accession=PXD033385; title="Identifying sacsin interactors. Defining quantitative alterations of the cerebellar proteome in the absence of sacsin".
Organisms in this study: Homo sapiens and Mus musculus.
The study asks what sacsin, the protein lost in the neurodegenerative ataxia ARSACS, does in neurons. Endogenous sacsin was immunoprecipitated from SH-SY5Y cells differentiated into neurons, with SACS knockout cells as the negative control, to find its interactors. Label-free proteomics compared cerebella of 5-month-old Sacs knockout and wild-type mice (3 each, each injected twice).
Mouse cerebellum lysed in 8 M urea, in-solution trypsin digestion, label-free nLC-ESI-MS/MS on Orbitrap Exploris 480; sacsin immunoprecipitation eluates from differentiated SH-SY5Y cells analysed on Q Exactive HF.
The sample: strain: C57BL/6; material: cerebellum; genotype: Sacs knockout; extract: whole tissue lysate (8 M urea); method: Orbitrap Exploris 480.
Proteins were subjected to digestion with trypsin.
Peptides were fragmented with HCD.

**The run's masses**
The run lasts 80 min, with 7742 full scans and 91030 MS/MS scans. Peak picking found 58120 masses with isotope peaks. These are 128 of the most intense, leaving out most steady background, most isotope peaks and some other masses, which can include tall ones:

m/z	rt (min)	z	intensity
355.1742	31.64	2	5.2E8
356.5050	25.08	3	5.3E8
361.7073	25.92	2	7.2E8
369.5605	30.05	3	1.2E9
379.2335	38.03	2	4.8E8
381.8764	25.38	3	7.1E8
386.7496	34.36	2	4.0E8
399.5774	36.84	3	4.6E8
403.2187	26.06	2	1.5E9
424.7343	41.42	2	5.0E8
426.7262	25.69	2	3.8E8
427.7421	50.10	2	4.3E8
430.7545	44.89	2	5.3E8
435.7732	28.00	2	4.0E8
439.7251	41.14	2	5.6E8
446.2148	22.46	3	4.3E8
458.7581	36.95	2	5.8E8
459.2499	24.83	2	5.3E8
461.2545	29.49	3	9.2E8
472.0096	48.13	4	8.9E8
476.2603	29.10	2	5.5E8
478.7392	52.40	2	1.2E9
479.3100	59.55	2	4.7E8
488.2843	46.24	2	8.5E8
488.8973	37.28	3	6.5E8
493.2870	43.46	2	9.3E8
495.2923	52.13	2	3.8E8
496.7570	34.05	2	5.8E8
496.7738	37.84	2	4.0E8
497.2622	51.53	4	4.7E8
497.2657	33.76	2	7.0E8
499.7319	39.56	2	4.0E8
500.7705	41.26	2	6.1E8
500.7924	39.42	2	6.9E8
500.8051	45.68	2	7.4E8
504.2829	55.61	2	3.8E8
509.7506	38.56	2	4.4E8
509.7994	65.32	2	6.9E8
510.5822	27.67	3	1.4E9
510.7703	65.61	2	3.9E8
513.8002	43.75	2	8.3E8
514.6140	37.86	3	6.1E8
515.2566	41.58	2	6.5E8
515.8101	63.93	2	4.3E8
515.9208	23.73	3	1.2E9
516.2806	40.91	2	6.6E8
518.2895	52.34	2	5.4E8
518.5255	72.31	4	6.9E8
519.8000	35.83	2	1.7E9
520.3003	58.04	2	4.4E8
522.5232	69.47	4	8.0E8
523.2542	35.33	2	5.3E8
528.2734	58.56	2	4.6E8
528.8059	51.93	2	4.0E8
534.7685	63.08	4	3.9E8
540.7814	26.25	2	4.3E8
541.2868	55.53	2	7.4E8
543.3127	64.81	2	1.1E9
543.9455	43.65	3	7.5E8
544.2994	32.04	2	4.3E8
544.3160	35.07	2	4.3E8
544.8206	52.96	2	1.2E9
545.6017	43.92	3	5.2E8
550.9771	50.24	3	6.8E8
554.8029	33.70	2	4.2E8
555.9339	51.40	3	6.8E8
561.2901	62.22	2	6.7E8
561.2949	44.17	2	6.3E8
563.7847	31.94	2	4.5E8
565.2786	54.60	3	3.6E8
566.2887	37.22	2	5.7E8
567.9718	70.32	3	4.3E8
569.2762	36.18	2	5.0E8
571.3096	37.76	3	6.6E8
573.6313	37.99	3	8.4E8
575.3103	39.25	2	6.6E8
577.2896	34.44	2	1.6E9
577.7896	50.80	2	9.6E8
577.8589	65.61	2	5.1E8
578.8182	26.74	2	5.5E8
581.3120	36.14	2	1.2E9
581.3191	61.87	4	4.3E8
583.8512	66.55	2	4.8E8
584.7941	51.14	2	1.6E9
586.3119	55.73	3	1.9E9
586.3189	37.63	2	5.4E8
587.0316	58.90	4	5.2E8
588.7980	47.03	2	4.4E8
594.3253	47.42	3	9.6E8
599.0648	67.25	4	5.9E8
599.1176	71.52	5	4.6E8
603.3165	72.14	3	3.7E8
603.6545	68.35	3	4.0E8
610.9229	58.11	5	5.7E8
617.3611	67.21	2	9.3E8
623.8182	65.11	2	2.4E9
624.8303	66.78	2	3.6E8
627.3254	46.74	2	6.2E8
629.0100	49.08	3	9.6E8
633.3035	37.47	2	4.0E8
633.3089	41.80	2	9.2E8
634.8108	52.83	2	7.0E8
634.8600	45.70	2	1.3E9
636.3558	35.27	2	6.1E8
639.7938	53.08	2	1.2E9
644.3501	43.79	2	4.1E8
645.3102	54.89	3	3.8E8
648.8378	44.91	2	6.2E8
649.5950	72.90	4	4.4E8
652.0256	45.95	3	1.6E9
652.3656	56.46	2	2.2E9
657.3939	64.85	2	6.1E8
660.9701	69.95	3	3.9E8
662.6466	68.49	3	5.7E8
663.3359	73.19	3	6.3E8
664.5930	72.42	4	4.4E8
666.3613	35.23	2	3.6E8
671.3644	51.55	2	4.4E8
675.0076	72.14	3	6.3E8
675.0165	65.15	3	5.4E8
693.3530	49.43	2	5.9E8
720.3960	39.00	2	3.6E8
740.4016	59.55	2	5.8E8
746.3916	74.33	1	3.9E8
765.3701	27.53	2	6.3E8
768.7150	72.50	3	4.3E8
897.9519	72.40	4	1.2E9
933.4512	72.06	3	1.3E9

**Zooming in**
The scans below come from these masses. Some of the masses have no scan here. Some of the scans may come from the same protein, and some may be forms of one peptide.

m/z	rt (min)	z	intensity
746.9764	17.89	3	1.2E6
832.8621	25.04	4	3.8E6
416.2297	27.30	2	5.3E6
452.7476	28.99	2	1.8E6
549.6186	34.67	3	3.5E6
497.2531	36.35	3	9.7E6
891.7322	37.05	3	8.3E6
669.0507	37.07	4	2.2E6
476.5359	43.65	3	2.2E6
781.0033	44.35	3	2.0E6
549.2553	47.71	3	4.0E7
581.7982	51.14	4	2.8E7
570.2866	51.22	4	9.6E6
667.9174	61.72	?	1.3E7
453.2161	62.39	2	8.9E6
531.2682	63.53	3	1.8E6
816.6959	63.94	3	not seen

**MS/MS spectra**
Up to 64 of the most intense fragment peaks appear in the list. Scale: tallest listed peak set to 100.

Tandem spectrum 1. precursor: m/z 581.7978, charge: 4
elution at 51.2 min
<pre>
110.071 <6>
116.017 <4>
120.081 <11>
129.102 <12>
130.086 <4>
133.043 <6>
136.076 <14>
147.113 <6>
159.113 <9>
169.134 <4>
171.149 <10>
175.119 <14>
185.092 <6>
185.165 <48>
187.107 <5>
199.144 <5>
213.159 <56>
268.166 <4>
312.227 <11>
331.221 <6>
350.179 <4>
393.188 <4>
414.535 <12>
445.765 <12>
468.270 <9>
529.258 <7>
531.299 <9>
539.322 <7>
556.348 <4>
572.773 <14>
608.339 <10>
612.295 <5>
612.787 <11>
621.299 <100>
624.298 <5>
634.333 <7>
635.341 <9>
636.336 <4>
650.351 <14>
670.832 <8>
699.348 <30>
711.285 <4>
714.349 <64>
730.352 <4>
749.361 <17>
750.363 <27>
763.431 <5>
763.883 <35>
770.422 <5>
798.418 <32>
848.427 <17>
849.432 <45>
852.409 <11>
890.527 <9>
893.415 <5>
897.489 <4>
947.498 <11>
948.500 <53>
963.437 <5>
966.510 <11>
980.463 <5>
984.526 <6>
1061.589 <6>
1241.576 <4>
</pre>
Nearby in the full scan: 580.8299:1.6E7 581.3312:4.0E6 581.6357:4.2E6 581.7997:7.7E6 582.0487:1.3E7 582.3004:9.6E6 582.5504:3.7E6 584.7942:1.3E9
Ranked matches:
1. KPVVDC(+57.02)VVSVPSFYTDAERR [confident]
Source protein: Heat shock 70 kDa protein 4 (Hspa4, Q61316)
Peak assignments: y1 +R at 175.119, y2 +R at 331.221, y4 +AE at 531.299, y8++ at 529.258, y9++ +S at 572.773, y10++ +P at 621.299, y10+++ at 414.535, y11++ +V at 670.832, y12++ +S at 714.349, y13++ +V at 763.883, b5 at 539.322, b6 +C(+57.02) at 699.348, b6++ at 350.179, b7 +V at 798.418, b8 +V at 897.489, b9 +S at 984.526, b12++ +VPS at 634.333, y6-NH3 at 730.352, y7-NH3 at 893.415, y10-H2O++ at 612.295, y10-NH3++ at 612.787, b9-H2O at 966.510, a7 at 770.422, internal VS-CO at 159.113, internal VV-CO at 171.149, internal PS at 185.092, internal VS at 187.107, internal VV at 199.144, Imm-F at 120.081, Imm-C(cam) at 133.043, Imm-Y at 136.076
Likely also present: VLVVDQLSMR [z=2] - b2 at 213.159, b3 at 312.227, y3 at 393.188, y6 at 749.361, y7 at 848.427, y8 at 947.498

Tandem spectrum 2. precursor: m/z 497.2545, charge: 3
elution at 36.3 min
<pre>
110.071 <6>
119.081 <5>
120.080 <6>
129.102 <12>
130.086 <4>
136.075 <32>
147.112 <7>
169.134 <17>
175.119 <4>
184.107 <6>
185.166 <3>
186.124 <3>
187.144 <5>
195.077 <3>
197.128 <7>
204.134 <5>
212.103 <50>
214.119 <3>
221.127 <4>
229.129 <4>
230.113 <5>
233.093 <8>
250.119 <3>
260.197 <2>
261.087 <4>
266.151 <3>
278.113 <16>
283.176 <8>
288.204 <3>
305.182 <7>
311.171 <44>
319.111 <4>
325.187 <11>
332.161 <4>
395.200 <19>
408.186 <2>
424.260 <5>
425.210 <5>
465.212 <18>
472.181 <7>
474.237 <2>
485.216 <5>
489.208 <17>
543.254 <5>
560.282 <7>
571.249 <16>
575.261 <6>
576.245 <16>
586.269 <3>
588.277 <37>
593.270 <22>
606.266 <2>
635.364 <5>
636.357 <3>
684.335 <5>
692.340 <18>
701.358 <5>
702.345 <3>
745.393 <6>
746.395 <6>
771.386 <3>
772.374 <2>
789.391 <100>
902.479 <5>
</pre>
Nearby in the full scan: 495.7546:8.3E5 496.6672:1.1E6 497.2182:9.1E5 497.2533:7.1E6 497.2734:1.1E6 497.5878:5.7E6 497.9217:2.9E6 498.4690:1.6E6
Ranked matches:
1. YNPNVLPVQC(+57.02)TGK [confident]
Source protein: Sodium/potassium-transporting ATPase subunit beta-1 (Atp1b1, P14094)
Peak assignments: y1 +K at 147.112, y2 +G at 204.134, y3 +T at 305.182, y4 +C(+57.02) at 465.212, y5 +Q at 593.270, y6 +V at 692.340, y7 +P at 789.391, y7++ at 395.200, y8 +L at 902.479, b2 +YN at 278.113, b4 +PN at 489.208, b5 +V at 588.277, b6 +L at 701.358, y1-H2O at 129.102, y1-NH3 at 130.086, y2-H2O at 186.124, y5-H2O at 575.261, y5-NH3 at 576.245, y7-H2O at 771.386, b2-NH3 at 261.087, b4-NH3 at 472.181, b5-NH3 at 571.249, b6-NH3 at 684.335, a2 at 250.119, a5 at 560.282, internal PV-CO at 169.134, internal NP-CO at 184.107, internal PV at 197.128, internal NP at 212.103, internal NV at 214.119, internal PNV at 311.171, internal PVQ at 325.187, internal NPNV at 425.210, internal PVQC(+57.02) at 485.216, internal PVQC(+57.02)T at 586.269, Imm-Y at 136.075

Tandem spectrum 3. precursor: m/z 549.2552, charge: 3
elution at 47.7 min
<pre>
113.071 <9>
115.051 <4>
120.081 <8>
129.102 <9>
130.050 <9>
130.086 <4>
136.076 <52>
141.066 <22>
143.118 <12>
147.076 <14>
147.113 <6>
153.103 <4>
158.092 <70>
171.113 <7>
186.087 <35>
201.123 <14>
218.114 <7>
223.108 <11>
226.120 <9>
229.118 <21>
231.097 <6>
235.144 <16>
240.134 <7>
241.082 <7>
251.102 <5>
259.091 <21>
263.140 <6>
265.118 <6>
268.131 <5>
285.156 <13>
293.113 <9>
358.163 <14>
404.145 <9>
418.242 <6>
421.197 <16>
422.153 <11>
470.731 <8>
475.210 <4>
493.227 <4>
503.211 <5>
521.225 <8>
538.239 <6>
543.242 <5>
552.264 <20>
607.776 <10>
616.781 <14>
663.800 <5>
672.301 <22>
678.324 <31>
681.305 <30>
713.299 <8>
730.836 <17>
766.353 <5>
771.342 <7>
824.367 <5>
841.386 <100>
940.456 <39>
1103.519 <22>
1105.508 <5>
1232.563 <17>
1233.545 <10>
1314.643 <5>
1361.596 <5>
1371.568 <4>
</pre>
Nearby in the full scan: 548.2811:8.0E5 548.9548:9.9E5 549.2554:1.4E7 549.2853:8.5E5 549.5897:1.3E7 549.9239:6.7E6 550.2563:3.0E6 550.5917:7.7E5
Ranked matches:
1. NAVEEYVYEMRDK [confident]
Source protein: Heat shock 70 kDa protein 4 (Hspa4, Q61316)
Peak assignments: y1 +K at 147.113, y3 +RD at 418.242, y5 +EM at 678.324, y6 +Y at 841.386, y6++ at 421.197, y7 +V at 940.456, y7++ at 470.731, y8 +Y at 1103.519, y8++ at 552.264, y9 +E at 1232.563, y9++ at 616.781, y10 +E at 1361.596, y10++ at 681.305, y11++ +V at 730.836, y12++ +A at 766.353, b2 +NA at 186.087, b3 +V at 285.156, b5 +EE at 543.242, y1-H2O at 129.102, y1-NH3 at 130.086, y6-NH3 at 824.367, y9-H2O++ at 607.776, y10-H2O++ at 672.301, b3-NH3 at 268.131, a2 at 158.092, internal AV-CO at 143.118, internal AV at 171.113, internal VE-CO at 201.123, internal VE at 229.118, internal EE-CO at 231.097, internal YV-CO at 235.144, internal EE-H2O at 241.082, internal EE at 259.091, internal YV at 263.140, internal EY-CO at 265.118, internal EY at 293.113, internal VEE at 358.163, internal EEY-H2O at 404.145, internal EEY at 422.153, internal VEEY at 521.225, Imm-Y at 136.076

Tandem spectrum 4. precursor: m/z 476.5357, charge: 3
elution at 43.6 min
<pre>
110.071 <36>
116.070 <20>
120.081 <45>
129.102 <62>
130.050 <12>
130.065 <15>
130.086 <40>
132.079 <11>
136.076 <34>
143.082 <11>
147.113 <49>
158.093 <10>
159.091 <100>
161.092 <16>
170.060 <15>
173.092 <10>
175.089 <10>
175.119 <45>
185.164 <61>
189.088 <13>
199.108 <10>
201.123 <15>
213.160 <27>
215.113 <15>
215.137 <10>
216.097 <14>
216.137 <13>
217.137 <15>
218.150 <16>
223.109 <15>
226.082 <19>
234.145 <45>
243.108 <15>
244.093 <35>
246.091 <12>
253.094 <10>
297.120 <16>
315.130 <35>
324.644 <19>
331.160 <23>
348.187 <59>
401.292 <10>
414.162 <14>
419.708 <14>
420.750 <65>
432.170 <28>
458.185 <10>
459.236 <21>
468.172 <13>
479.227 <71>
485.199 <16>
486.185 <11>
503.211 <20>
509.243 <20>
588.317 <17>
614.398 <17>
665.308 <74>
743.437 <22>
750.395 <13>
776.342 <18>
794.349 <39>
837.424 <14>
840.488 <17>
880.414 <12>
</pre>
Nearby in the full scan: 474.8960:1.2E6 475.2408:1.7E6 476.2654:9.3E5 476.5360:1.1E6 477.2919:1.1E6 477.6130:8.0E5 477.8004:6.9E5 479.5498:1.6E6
Ranked matches:
1. STNEAMEWMNSK [confident]
Source protein: Heat shock 70 kDa protein 4 (Hspa4, Q61316)
Peak assignments: y1 +K at 147.113, y2 +S at 234.145, y3 +N at 348.187, y4 +M at 479.227, y5 +W at 665.308, y6 +E at 794.349, b2 +ST at 189.088, b4 +NE at 432.170, b5 +A at 503.211, y1-H2O at 129.102, y1-NH3 at 130.086, y2-H2O at 216.137, y3-NH3 at 331.160, y5-NH3++ at 324.644, y6-H2O at 776.342, b4-H2O at 414.162, b5-H2O at 485.199, b5-NH3 at 486.185, a2 at 161.092, internal TN at 216.097, internal NE-H2O at 226.082, internal NE at 244.093, internal MN at 246.091, internal NEA-H2O at 297.120, internal NEA at 315.130, Imm-W at 159.091

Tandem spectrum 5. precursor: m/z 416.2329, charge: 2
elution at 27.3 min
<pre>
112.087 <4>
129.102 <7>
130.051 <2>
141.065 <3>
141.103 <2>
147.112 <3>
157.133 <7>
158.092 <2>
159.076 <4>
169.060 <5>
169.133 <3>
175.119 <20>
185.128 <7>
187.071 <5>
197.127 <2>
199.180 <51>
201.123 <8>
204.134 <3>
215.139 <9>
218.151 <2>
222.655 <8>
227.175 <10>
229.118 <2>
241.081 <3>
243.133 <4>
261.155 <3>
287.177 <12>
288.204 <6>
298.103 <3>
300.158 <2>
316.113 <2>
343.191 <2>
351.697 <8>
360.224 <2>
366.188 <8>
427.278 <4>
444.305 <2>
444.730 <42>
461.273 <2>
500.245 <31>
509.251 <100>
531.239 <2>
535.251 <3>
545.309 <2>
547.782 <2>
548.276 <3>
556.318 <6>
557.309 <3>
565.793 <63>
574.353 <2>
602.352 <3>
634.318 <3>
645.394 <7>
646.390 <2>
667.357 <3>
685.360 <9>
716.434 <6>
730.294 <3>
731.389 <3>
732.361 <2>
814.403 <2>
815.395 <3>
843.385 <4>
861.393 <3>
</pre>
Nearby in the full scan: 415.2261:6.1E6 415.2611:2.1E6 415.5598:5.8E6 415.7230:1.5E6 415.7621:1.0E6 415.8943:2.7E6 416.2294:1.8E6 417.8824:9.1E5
Ranked matches:
1. EGALTVNK [fairly confident]
Source protein: Uncharacterized protein (Q3UNT5)
Peak assignments: y1 +K at 147.112, y2 +N at 261.155, y3 +V at 360.224, y4 +T at 461.273, y5 +L at 574.353, y6 +A at 645.394, b2 +EG at 187.071, b7 at 685.360, y1-H2O at 129.102, y3-NH3 at 343.191, b2-H2O at 169.060, a2 at 159.076

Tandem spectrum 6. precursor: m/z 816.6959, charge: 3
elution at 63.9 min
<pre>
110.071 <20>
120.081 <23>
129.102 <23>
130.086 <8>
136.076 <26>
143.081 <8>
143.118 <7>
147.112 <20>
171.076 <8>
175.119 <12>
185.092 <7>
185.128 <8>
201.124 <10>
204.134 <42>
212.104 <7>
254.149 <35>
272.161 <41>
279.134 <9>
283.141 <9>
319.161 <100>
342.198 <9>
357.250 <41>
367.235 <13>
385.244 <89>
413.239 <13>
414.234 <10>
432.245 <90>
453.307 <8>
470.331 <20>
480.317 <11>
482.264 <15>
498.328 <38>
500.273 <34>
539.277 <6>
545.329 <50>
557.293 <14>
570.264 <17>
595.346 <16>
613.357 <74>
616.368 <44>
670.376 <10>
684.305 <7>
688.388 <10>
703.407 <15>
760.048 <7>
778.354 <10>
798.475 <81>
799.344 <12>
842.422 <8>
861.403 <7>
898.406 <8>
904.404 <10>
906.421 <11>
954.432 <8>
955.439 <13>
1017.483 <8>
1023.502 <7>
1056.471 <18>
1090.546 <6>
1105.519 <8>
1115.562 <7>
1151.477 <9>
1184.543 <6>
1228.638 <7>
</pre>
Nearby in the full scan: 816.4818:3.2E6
Ranked matches:
1. EN(+0.98)EGKPENKGRAEDEGSTEEGGK [doubtful]
2. ENEGKPEN(+0.98)KGRAEDEGSTEEGGK [doubtful]
Same sequence; the site is what is uncertain.
Source protein: Transcription elongation factor A protein-like 5 (Tceal5, Q8CCT4), if the peptide is right
Peak assignments for the first candidate: y1 +K at 147.112, y2 +G at 204.134, b14++ at 778.354, b22++ at 1151.477, y1-H2O at 129.102, y1-NH3 at 130.086

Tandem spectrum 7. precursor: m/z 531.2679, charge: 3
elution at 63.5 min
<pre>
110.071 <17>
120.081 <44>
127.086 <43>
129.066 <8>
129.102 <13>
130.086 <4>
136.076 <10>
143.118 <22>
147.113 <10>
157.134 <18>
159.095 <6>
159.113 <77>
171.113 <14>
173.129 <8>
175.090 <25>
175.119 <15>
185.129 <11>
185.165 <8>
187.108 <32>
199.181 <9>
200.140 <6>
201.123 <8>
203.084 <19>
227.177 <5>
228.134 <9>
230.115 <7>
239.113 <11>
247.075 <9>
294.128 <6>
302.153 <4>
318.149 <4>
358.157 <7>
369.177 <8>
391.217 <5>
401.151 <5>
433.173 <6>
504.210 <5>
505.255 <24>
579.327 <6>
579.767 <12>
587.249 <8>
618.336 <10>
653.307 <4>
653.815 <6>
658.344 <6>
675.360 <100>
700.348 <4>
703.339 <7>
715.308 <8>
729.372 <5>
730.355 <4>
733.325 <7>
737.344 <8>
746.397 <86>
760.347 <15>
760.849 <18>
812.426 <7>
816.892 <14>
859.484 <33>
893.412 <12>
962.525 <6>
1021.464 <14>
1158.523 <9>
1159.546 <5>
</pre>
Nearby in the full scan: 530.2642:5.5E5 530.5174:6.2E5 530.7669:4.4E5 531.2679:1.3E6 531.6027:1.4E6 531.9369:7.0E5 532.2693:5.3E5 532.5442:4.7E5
Ranked matches:
1. SVMDATQIAGLNCLR [confident]
Source protein: Heat shock 70 kDa protein 4 (Hspa4, Q61316)
Peak assignments: y1 +R at 175.119, y3 +CL at 391.217, y4 +N at 505.255, y5 +L at 618.336, y6 +G at 675.360, y7 +A at 746.397, y8 +I at 859.484, b2 +SV at 187.108, b3 +M at 318.149, b4 +D at 433.173, b5 +A at 504.210, b7 +TQ at 733.325, y6-NH3 at 658.344, y7-NH3 at 729.372, b6-H2O at 587.249, b7-H2O at 715.308, a2 at 159.113, internal AG at 129.066, internal GL-CO at 143.118, internal IA-CO at 157.134, internal GL at 171.113, internal IA at 185.129, internal LN-CO at 200.140, internal LN at 228.134, internal TQ at 230.115, internal MD at 247.075

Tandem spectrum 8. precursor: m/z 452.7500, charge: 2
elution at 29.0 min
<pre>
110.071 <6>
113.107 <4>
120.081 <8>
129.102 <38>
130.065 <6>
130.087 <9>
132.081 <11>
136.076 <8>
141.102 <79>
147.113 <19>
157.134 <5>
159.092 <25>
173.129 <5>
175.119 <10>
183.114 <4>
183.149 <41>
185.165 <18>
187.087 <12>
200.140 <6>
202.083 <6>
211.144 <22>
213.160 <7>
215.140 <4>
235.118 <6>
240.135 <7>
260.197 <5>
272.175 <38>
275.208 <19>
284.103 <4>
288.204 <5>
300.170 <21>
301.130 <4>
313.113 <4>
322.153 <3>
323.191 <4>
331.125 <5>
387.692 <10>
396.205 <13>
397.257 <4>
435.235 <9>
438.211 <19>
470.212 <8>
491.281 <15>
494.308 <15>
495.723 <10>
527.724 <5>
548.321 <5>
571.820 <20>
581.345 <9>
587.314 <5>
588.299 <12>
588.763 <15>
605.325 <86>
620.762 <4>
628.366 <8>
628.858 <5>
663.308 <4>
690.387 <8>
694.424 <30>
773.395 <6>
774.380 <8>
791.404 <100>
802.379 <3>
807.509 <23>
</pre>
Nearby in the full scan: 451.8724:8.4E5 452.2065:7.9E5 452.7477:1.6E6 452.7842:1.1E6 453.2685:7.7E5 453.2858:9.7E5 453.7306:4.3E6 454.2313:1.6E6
Ranked matches:
1. IWNSEKK [fairly confident]
Source protein: Sodium/potassium-transporting ATPase subunit beta-1 (Atp1b1, P14094)
Peak assignments: y1 +K at 147.113, y2 +K at 275.208, y4 +SE at 491.281, y5 +N at 605.325, y6 +W at 791.404, y6++ at 396.205, b2 +IW at 300.170, y1-H2O at 129.102, y1-NH3 at 130.087, y5-H2O at 587.314, y5-NH3 at 588.299, y6-H2O at 773.395, y6-NH3 at 774.380, y6-NH3++ at 387.692, a2 at 272.175, internal NS at 202.083, internal WN at 301.130, internal NSE-H2O at 313.113, internal NSE at 331.125, Imm-W at 159.092

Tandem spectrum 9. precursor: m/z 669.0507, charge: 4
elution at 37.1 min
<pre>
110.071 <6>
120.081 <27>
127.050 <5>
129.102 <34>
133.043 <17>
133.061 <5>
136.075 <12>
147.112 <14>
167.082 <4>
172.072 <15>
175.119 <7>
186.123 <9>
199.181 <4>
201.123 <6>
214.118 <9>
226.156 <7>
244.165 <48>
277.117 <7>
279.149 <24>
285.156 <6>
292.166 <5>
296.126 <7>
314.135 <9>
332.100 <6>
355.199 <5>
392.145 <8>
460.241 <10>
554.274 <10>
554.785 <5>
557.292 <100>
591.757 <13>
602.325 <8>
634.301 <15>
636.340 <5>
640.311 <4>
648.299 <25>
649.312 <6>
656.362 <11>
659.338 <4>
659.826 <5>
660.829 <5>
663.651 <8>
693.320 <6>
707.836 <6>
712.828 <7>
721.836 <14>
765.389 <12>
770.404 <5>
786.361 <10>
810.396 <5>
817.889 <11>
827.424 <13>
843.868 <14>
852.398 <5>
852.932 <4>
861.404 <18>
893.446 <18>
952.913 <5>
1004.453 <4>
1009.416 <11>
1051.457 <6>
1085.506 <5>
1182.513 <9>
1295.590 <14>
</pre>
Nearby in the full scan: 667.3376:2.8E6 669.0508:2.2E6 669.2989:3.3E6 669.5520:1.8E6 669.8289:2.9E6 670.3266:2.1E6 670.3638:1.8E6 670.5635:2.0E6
Ranked matches:
1. YKDSAQKDDMIFEDC(+57.02)GNVPSEPK [confident]
Source protein: Sodium/potassium-transporting ATPase subunit beta-1 (Atp1b1, P14094)
Peak assignments: y1 +K at 147.112, y2 +P at 244.165, y4 +SE at 460.241, y5 +P at 557.292, y5++ at 279.149, y6 +V at 656.362, y7 +N at 770.404, y8 +G at 827.424, b2 +YK at 292.166, b6 at 693.320, b10 at 1182.513, b10++ at 591.757, b11 +I at 1295.590, b11++ at 648.299, b12++ +F at 721.836, b13++ +E at 786.361, b14++ +D at 843.868, b17++ +C(+57.02)GN at 1009.416, y1-H2O at 129.102, y2-H2O at 226.156, y3-H2O at 355.199, y8-NH3 at 810.396, b12-H2O++ at 712.828, internal GN at 172.072, internal NV-CO at 186.123, internal NV at 214.118, internal FE at 277.117, internal PSE-H2O at 296.126, internal PSE at 314.135, internal C(+57.02)GN at 332.100, internal FED at 392.145, Imm-F at 120.081, Imm-C(cam) at 133.043, Imm-Y at 136.075
Likely also present: MGSGIQYGDAALR [z=2] - y1 at 175.119, y6 at 602.325, y7 at 765.389, y8 at 893.446, b11 at 1051.457

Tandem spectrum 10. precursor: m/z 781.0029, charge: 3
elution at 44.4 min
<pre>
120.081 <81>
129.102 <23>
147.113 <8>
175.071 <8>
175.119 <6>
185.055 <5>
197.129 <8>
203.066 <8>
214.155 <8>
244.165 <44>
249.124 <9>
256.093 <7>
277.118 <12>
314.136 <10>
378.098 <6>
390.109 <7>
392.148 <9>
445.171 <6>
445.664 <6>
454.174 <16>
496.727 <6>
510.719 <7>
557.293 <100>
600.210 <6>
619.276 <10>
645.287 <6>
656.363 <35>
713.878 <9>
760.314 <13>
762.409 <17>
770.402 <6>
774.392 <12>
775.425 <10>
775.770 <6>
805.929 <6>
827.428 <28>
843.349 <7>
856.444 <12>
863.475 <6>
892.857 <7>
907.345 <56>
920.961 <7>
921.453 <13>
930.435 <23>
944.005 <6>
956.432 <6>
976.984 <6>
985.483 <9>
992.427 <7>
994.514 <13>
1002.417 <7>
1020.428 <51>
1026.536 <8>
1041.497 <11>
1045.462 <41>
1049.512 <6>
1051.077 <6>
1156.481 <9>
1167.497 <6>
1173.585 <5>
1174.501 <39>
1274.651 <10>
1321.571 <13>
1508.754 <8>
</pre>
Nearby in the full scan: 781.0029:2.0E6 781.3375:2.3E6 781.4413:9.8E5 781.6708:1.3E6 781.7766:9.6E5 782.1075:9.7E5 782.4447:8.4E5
Compared with scan 9, this peptide measures about 332.19 Da lighter. Recurring here: that scan's y1, y2, y5, y6, y7 and y8.
Ranked matches:
1. DSAQKDDM(+15.99)IFEDCGNVPSEPK [confident]
Source protein: Sodium/potassium-transporting ATPase subunit beta-1 (Atp1b1, P14094)
Peak assignments: y1 +K at 147.113, y2 +P at 244.165, y5 +PSE at 557.293, y6 +V at 656.363, y7 +N at 770.402, y8 +G at 827.428, y9 +C at 930.435, y10 +D at 1045.462, y11 +E at 1174.501, y12 +F at 1321.571, b2 +DS at 203.066, b6 at 645.287, b7 +D at 760.314, b8 +M(+15.99) at 907.345, b8++ at 454.174, b9 +I at 1020.428, b9++ at 510.719, b10 +F at 1167.497, b16++ at 892.857, y1-H2O at 129.102, b2-H2O at 185.055, b3-H2O at 256.093, b8-CH4SO at 843.349, b8-H2O++ at 445.171, b8-NH3++ at 445.664, b9-CH4SO at 956.432, b9-H2O at 1002.417, a2 at 175.071, internal VP at 197.129, internal FE-CO at 249.124, internal FE at 277.118, internal PSE at 314.136, internal DDM(+15.99) at 378.098, internal DCGN at 390.109, internal FED at 392.148, Imm-F at 120.081

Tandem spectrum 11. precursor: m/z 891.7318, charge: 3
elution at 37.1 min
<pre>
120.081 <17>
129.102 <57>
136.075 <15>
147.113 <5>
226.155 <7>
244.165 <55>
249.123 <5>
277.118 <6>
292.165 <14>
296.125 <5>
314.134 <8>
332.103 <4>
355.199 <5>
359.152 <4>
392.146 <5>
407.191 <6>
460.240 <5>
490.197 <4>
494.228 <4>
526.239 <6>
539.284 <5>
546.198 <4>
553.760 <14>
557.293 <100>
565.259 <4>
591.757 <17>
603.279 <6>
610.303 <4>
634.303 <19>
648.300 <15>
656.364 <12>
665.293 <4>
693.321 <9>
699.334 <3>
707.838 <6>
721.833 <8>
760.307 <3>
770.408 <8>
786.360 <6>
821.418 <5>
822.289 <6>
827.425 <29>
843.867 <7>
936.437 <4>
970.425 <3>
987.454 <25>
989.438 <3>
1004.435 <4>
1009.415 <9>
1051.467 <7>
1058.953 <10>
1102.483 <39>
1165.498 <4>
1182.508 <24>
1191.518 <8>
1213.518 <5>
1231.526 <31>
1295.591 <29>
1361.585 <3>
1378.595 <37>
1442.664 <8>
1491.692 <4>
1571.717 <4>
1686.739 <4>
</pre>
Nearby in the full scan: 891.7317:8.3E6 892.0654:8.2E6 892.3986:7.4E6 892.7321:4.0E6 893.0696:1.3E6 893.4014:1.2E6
The same neutral mass as scan 9, at another charge and at about the same time. Recurring here: scan 9's b17++, y1, y2, y4, y5, y6, y7 and y8.
Ranked matches:
1. YKDSAQKDDMIFEDC(+57.02)GNVPSEPK [confident]
Source protein: Sodium/potassium-transporting ATPase subunit beta-1 (Atp1b1, P14094)
Peak assignments: y1 +K at 147.113, y2 +P at 244.165, y4 +SE at 460.240, y5 +P at 557.293, y6 +V at 656.364, y7 +N at 770.408, y8 +G at 827.425, y9 +C(+57.02) at 987.454, y10 +D at 1102.483, y11 +E at 1231.526, y12 +F at 1378.595, y13 +I at 1491.692, y21++ at 1191.518, b2 +YK at 292.165, b3 +D at 407.191, b4 +S at 494.228, b5 +A at 565.259, b6 +Q at 693.321, b7 +K at 821.418, b8 +D at 936.437, b9 +D at 1051.467, b9++ at 526.239, b10 +M at 1182.508, b10++ at 591.757, b11 +I at 1295.591, b11++ at 648.300, b12 +F at 1442.664, b12++ at 721.833, b13 +E at 1571.717, b13++ at 786.360, b14 +D at 1686.739, b14++ at 843.867, b17++ +C(+57.02)GN at 1009.415, b18++ +V at 1058.953, y1-H2O at 129.102, y2-H2O at 226.155, y3-H2O at 355.199, y5-H2O at 539.284, y9-NH3 at 970.425, y11-H2O at 1213.518, internal FE-CO at 249.123, internal FE at 277.118, internal PSE-H2O at 296.125, internal PSE at 314.134, internal C(+57.02)GN at 332.103, internal FED at 392.146, internal KDDM at 490.197, Imm-F at 120.081, Imm-Y at 136.075

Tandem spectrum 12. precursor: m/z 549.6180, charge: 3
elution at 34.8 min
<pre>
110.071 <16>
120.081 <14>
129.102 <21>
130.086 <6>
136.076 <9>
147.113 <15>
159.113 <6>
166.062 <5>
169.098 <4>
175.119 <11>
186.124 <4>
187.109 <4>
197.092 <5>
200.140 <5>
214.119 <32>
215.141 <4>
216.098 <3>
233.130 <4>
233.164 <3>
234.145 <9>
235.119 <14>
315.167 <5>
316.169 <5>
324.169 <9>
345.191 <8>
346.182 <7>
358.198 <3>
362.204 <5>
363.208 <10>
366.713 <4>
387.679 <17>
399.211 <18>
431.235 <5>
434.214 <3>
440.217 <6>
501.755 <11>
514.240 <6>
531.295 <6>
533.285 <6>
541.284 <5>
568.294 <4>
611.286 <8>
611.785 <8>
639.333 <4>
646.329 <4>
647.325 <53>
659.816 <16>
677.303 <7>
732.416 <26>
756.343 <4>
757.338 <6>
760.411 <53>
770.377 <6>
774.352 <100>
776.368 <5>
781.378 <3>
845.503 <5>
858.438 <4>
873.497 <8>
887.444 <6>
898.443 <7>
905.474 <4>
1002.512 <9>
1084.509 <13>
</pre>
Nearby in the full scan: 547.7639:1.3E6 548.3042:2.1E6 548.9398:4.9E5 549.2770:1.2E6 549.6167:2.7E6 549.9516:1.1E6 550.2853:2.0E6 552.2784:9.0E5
Ranked matches:
1. NRYVNILPYDHSR [confident]
Source protein: Receptor-type tyrosine-protein phosphatase alpha (PTPRA, P18433, Homo sapiens)
Peak assignments: y1 +R at 175.119, y3 +HS at 399.211, y4 +D at 514.240, y5 +Y at 677.303, y6 +P at 774.352, y6++ at 387.679, y7 +L at 887.444, b3 +NRY at 434.214, b4 +V at 533.285, b5 +N at 647.325, b5++ at 324.169, b6 +I at 760.411, b7 +L at 873.497, y6-H2O at 756.343, y6-NH3 at 757.338, b5-H2O++ at 315.167, a6 at 732.416, a7 at 845.503, Imm-H at 110.071, Imm-Y at 136.076
Likely also present: VNIPHWQMAHAQGR [z=3] - b2 at 214.119, y4 at 431.235, y5 at 568.294, y6 at 639.333, y7 at 770.377, y9 at 1084.509

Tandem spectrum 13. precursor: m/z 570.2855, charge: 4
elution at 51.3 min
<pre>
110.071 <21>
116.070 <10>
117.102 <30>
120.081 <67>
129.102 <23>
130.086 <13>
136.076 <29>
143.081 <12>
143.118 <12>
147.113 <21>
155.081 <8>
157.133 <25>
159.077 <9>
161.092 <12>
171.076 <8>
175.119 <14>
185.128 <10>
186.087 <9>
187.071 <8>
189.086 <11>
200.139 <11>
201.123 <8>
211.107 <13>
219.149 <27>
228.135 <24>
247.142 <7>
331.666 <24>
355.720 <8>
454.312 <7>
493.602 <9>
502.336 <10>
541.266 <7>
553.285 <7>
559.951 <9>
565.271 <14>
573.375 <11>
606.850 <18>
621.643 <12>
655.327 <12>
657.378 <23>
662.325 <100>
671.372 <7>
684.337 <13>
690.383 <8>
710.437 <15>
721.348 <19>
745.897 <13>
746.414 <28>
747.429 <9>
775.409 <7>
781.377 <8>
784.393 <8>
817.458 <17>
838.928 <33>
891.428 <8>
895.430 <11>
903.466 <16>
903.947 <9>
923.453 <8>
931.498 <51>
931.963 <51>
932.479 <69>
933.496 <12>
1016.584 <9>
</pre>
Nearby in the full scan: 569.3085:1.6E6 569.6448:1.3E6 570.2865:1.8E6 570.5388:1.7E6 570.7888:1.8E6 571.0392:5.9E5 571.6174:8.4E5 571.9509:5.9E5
Ranked matches:
1. VQSTGEGEAQRYFDHALTLR [confident]
Source protein: Protein FAM91A1 (Fam91a1, Q3UVG3)
Peak assignments: y1 +R at 175.119, y4 +LTL at 502.336, y5 +A at 573.375, y6 +H at 710.437, y6++ at 355.720, y12++ at 745.897, y14++ +GE at 838.928, y16++ +GE at 931.963, y16+++ at 621.643, y17+++ +T at 655.327, y18+++ +S at 684.337, b2 +VQ at 228.135, y16-NH3++ at 923.453, b2-NH3 at 211.107, a2 at 200.139, Imm-H at 110.071, Imm-F at 120.081, Imm-Y at 136.076

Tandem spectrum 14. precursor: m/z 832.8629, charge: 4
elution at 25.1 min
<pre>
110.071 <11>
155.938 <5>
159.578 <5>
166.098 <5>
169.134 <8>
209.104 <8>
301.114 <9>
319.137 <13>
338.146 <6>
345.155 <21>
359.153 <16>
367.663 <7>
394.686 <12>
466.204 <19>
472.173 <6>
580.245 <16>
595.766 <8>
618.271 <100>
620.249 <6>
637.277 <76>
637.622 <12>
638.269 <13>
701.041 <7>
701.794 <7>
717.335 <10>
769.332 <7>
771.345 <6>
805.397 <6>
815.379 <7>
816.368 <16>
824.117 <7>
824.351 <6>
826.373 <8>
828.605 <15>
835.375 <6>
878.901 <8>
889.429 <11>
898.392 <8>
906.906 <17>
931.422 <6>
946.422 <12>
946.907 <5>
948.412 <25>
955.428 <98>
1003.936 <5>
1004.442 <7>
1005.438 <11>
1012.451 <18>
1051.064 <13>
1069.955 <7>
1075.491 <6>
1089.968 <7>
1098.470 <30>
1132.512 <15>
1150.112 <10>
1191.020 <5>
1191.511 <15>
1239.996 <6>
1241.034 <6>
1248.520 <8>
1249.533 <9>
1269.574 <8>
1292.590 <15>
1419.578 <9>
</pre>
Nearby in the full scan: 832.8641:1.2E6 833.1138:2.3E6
Ranked matches:
1. HAEQNGPVDGQGDNPGSQAAEHGADTAVPSDGDK [confident]
Source protein: Heat shock 70 kDa protein 4 (Hspa4, Q61316)
Peak assignments: y6 at 618.271, y7 +V at 717.335, y8++ +A at 394.686, y9 +T at 889.429, y10 +D at 1004.442, y11 +A at 1075.491, y12 +G at 1132.512, y13 +H at 1269.574, y19++ at 906.906, y20++ +P at 955.428, y21++ +N at 1012.451, y22++ +D at 1069.955, y23++ +G at 1098.470, y25++ +GQ at 1191.020, y26++ +D at 1248.520, b2 +HA at 209.104, b3 +E at 338.146, b4 +Q at 466.204, b5 +N at 580.245, b6 +G at 637.277, b6++ at 319.137, b7++ +P at 367.663, b9 +VD at 948.412, b10 +G at 1005.438, b12++ +QG at 595.766, b14 +DN at 1419.578, y8-NH3 at 771.345, y17-NH3++ at 826.373, y19-NH3++ at 898.392, y20-H2O++ at 946.422, y20-NH3++ at 946.907, y21-NH3++ at 1003.936, y26-NH3++ at 1239.996, b6-NH3 at 620.249, b7-NH3++ at 359.153, b8-H2O at 815.379, b8-NH3 at 816.368, b14-NH3++ at 701.794, b22-H2O++ at 1089.968, precursor-NH3++++ at 828.605, internal DGQ at 301.114, Imm-H at 110.071

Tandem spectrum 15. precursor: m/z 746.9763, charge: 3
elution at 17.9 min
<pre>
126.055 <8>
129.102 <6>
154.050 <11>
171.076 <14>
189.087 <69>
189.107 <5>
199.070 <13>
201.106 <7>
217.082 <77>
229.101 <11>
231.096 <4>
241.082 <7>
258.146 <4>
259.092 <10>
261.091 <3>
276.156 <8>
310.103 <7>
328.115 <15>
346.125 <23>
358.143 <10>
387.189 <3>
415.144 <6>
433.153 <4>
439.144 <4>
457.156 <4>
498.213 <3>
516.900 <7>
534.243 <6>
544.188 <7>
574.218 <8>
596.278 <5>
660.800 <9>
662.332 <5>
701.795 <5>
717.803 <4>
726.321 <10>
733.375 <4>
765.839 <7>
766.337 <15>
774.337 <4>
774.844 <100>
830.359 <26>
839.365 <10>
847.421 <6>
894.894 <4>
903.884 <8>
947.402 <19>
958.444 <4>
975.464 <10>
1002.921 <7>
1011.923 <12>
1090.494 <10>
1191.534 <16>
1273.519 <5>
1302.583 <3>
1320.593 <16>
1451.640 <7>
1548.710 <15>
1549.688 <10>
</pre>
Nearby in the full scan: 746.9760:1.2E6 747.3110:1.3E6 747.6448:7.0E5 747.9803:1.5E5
Ranked matches:
1. SEESEEPMETDQNAKEEEK [confident]
Source protein: Heat shock 70 kDa protein 4 (Hspa4, Q61316)
Peak assignments: y2 +EK at 276.156, y4 +EE at 534.243, y5 +K at 662.332, y6 +A at 733.375, y7 +N at 847.421, y8 +Q at 975.464, y9 +D at 1090.494, y10 +T at 1191.534, y10++ at 596.278, y11 +E at 1320.593, y11++ at 660.800, y12 +M at 1451.640, y12++ at 726.321, y13 +P at 1548.710, y13++ at 774.844, y14++ +E at 839.365, y15++ +E at 903.884, y16++ +S at 947.402, y17++ +E at 1011.923, b2 +SE at 217.082, b3 +E at 346.125, b4 +S at 433.153, y1-H2O at 129.102, y2-H2O at 258.146, y3-H2O at 387.189, y8-NH3 at 958.444, y11-H2O at 1302.583, y12-NH3++ at 717.803, y13-H2O++ at 765.839, y13-NH3++ at 766.337, y14-H2O++ at 830.359, y15-H2O++ at 894.894, y17-H2O++ at 1002.921, b2-H2O at 199.070, b3-H2O at 328.115, b4-H2O at 415.144, b5-H2O at 544.188, a2 at 189.087, internal PM-CO at 201.106, internal PM at 229.101, internal ET at 231.096, internal EE-H2O at 241.082, internal EE at 259.092, internal ME at 261.091, internal EPM at 358.143, internal PMETD at 574.218

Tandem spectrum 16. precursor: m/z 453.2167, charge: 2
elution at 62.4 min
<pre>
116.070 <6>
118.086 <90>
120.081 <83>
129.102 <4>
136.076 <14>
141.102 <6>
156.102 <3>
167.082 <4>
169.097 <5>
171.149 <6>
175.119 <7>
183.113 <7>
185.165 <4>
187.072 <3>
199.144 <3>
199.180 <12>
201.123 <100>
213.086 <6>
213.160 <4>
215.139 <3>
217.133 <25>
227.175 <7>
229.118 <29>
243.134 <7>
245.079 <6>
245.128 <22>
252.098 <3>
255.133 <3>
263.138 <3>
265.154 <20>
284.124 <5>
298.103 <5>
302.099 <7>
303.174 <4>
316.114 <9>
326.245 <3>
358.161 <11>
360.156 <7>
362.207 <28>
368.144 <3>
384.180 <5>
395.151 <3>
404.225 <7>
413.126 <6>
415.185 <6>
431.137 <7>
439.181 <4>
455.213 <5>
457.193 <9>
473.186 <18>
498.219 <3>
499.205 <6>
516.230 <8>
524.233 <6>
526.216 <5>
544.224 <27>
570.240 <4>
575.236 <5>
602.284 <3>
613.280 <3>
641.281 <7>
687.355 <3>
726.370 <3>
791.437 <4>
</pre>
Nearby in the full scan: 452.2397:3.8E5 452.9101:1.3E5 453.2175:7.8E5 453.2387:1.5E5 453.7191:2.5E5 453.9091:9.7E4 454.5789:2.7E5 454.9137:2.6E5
Ranked matches:
1. DLEDAPFV [confident]
Source protein: Transcription elongation factor A protein-like 5 (Tceal5, Q8CCT4)
Peak assignments: y1 +V at 118.086, y2 +F at 265.154, y3 +P at 362.207, b2 +DL at 229.118, b3 +E at 358.161, b4 +D at 473.186, b5 +A at 544.224, b6 +P at 641.281, b5-H2O at 526.216, a2 at 201.123, a5 at 516.230, a6 at 613.280, internal AP-CO at 141.102, internal AP at 169.097, internal DA at 187.072, internal LE-CO at 215.139, internal PF-CO at 217.133, internal LE at 243.134, internal ED at 245.079, internal PF at 245.128, internal DAP at 284.124, internal EDA-H2O at 298.103, internal EDA at 316.114, Imm-F at 120.081

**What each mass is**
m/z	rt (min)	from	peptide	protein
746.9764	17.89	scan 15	SEESEEPMETDQNAKEEEK	Hspa4
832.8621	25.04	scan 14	HAEQNGPVDGQGDNPGSQAAEHGADTAVPSDGDK	Hspa4
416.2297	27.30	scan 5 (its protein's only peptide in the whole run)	EGALTVNK	Uncharacterized protein (Q3UNT5) (rests on one peptide)
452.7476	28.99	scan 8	IWNSEKK	Atp1b1
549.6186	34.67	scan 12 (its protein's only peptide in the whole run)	NRYVNILPYDHSR	PTPRA (rests on one peptide)
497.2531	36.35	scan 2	YNPNVLPVQC(+57.02)TGK	Atp1b1
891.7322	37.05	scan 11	YKDSAQKDDMIFEDC(+57.02)GNVPSEPK	Atp1b1
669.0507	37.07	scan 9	YKDSAQKDDMIFEDC(+57.02)GNVPSEPK	Atp1b1
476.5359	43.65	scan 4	STNEAMEWMNSK	Hspa4
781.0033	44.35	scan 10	DSAQKDDM(+15.99)IFEDCGNVPSEPK	Atp1b1
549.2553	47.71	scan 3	NAVEEYVYEMRDK	Hspa4
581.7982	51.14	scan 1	KPVVDC(+57.02)VVSVPSFYTDAERR	Hspa4
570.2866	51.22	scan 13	VQSTGEGEAQRYFDHALTLR	Fam91a1
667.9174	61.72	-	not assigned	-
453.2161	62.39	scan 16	DLEDAPFV	Tceal5
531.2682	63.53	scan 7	SVMDATQIAGLNCLR	Hspa4
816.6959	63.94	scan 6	EN(+0.98)EGKPENKGRAEDEGSTEEGGK (only a guess)	Tceal5, if the peptide is right

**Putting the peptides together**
- Scans 1, 3, 4, 7, 14 and 15: 6 peptides of Heat shock 70 kDa protein 4 (Hspa4, Q61316). These scans cover residues 135-169, 503-521, 620-632, 738-749 and 800-833 of its 841 residues.
- Scans 2, 8, 9, 10 and 11: 4 peptides of Sodium/potassium-transporting ATPase subunit beta-1 (Atp1b1, P14094). These scans cover residues 16-22, 112-134 and 205-217 of its 304 residues.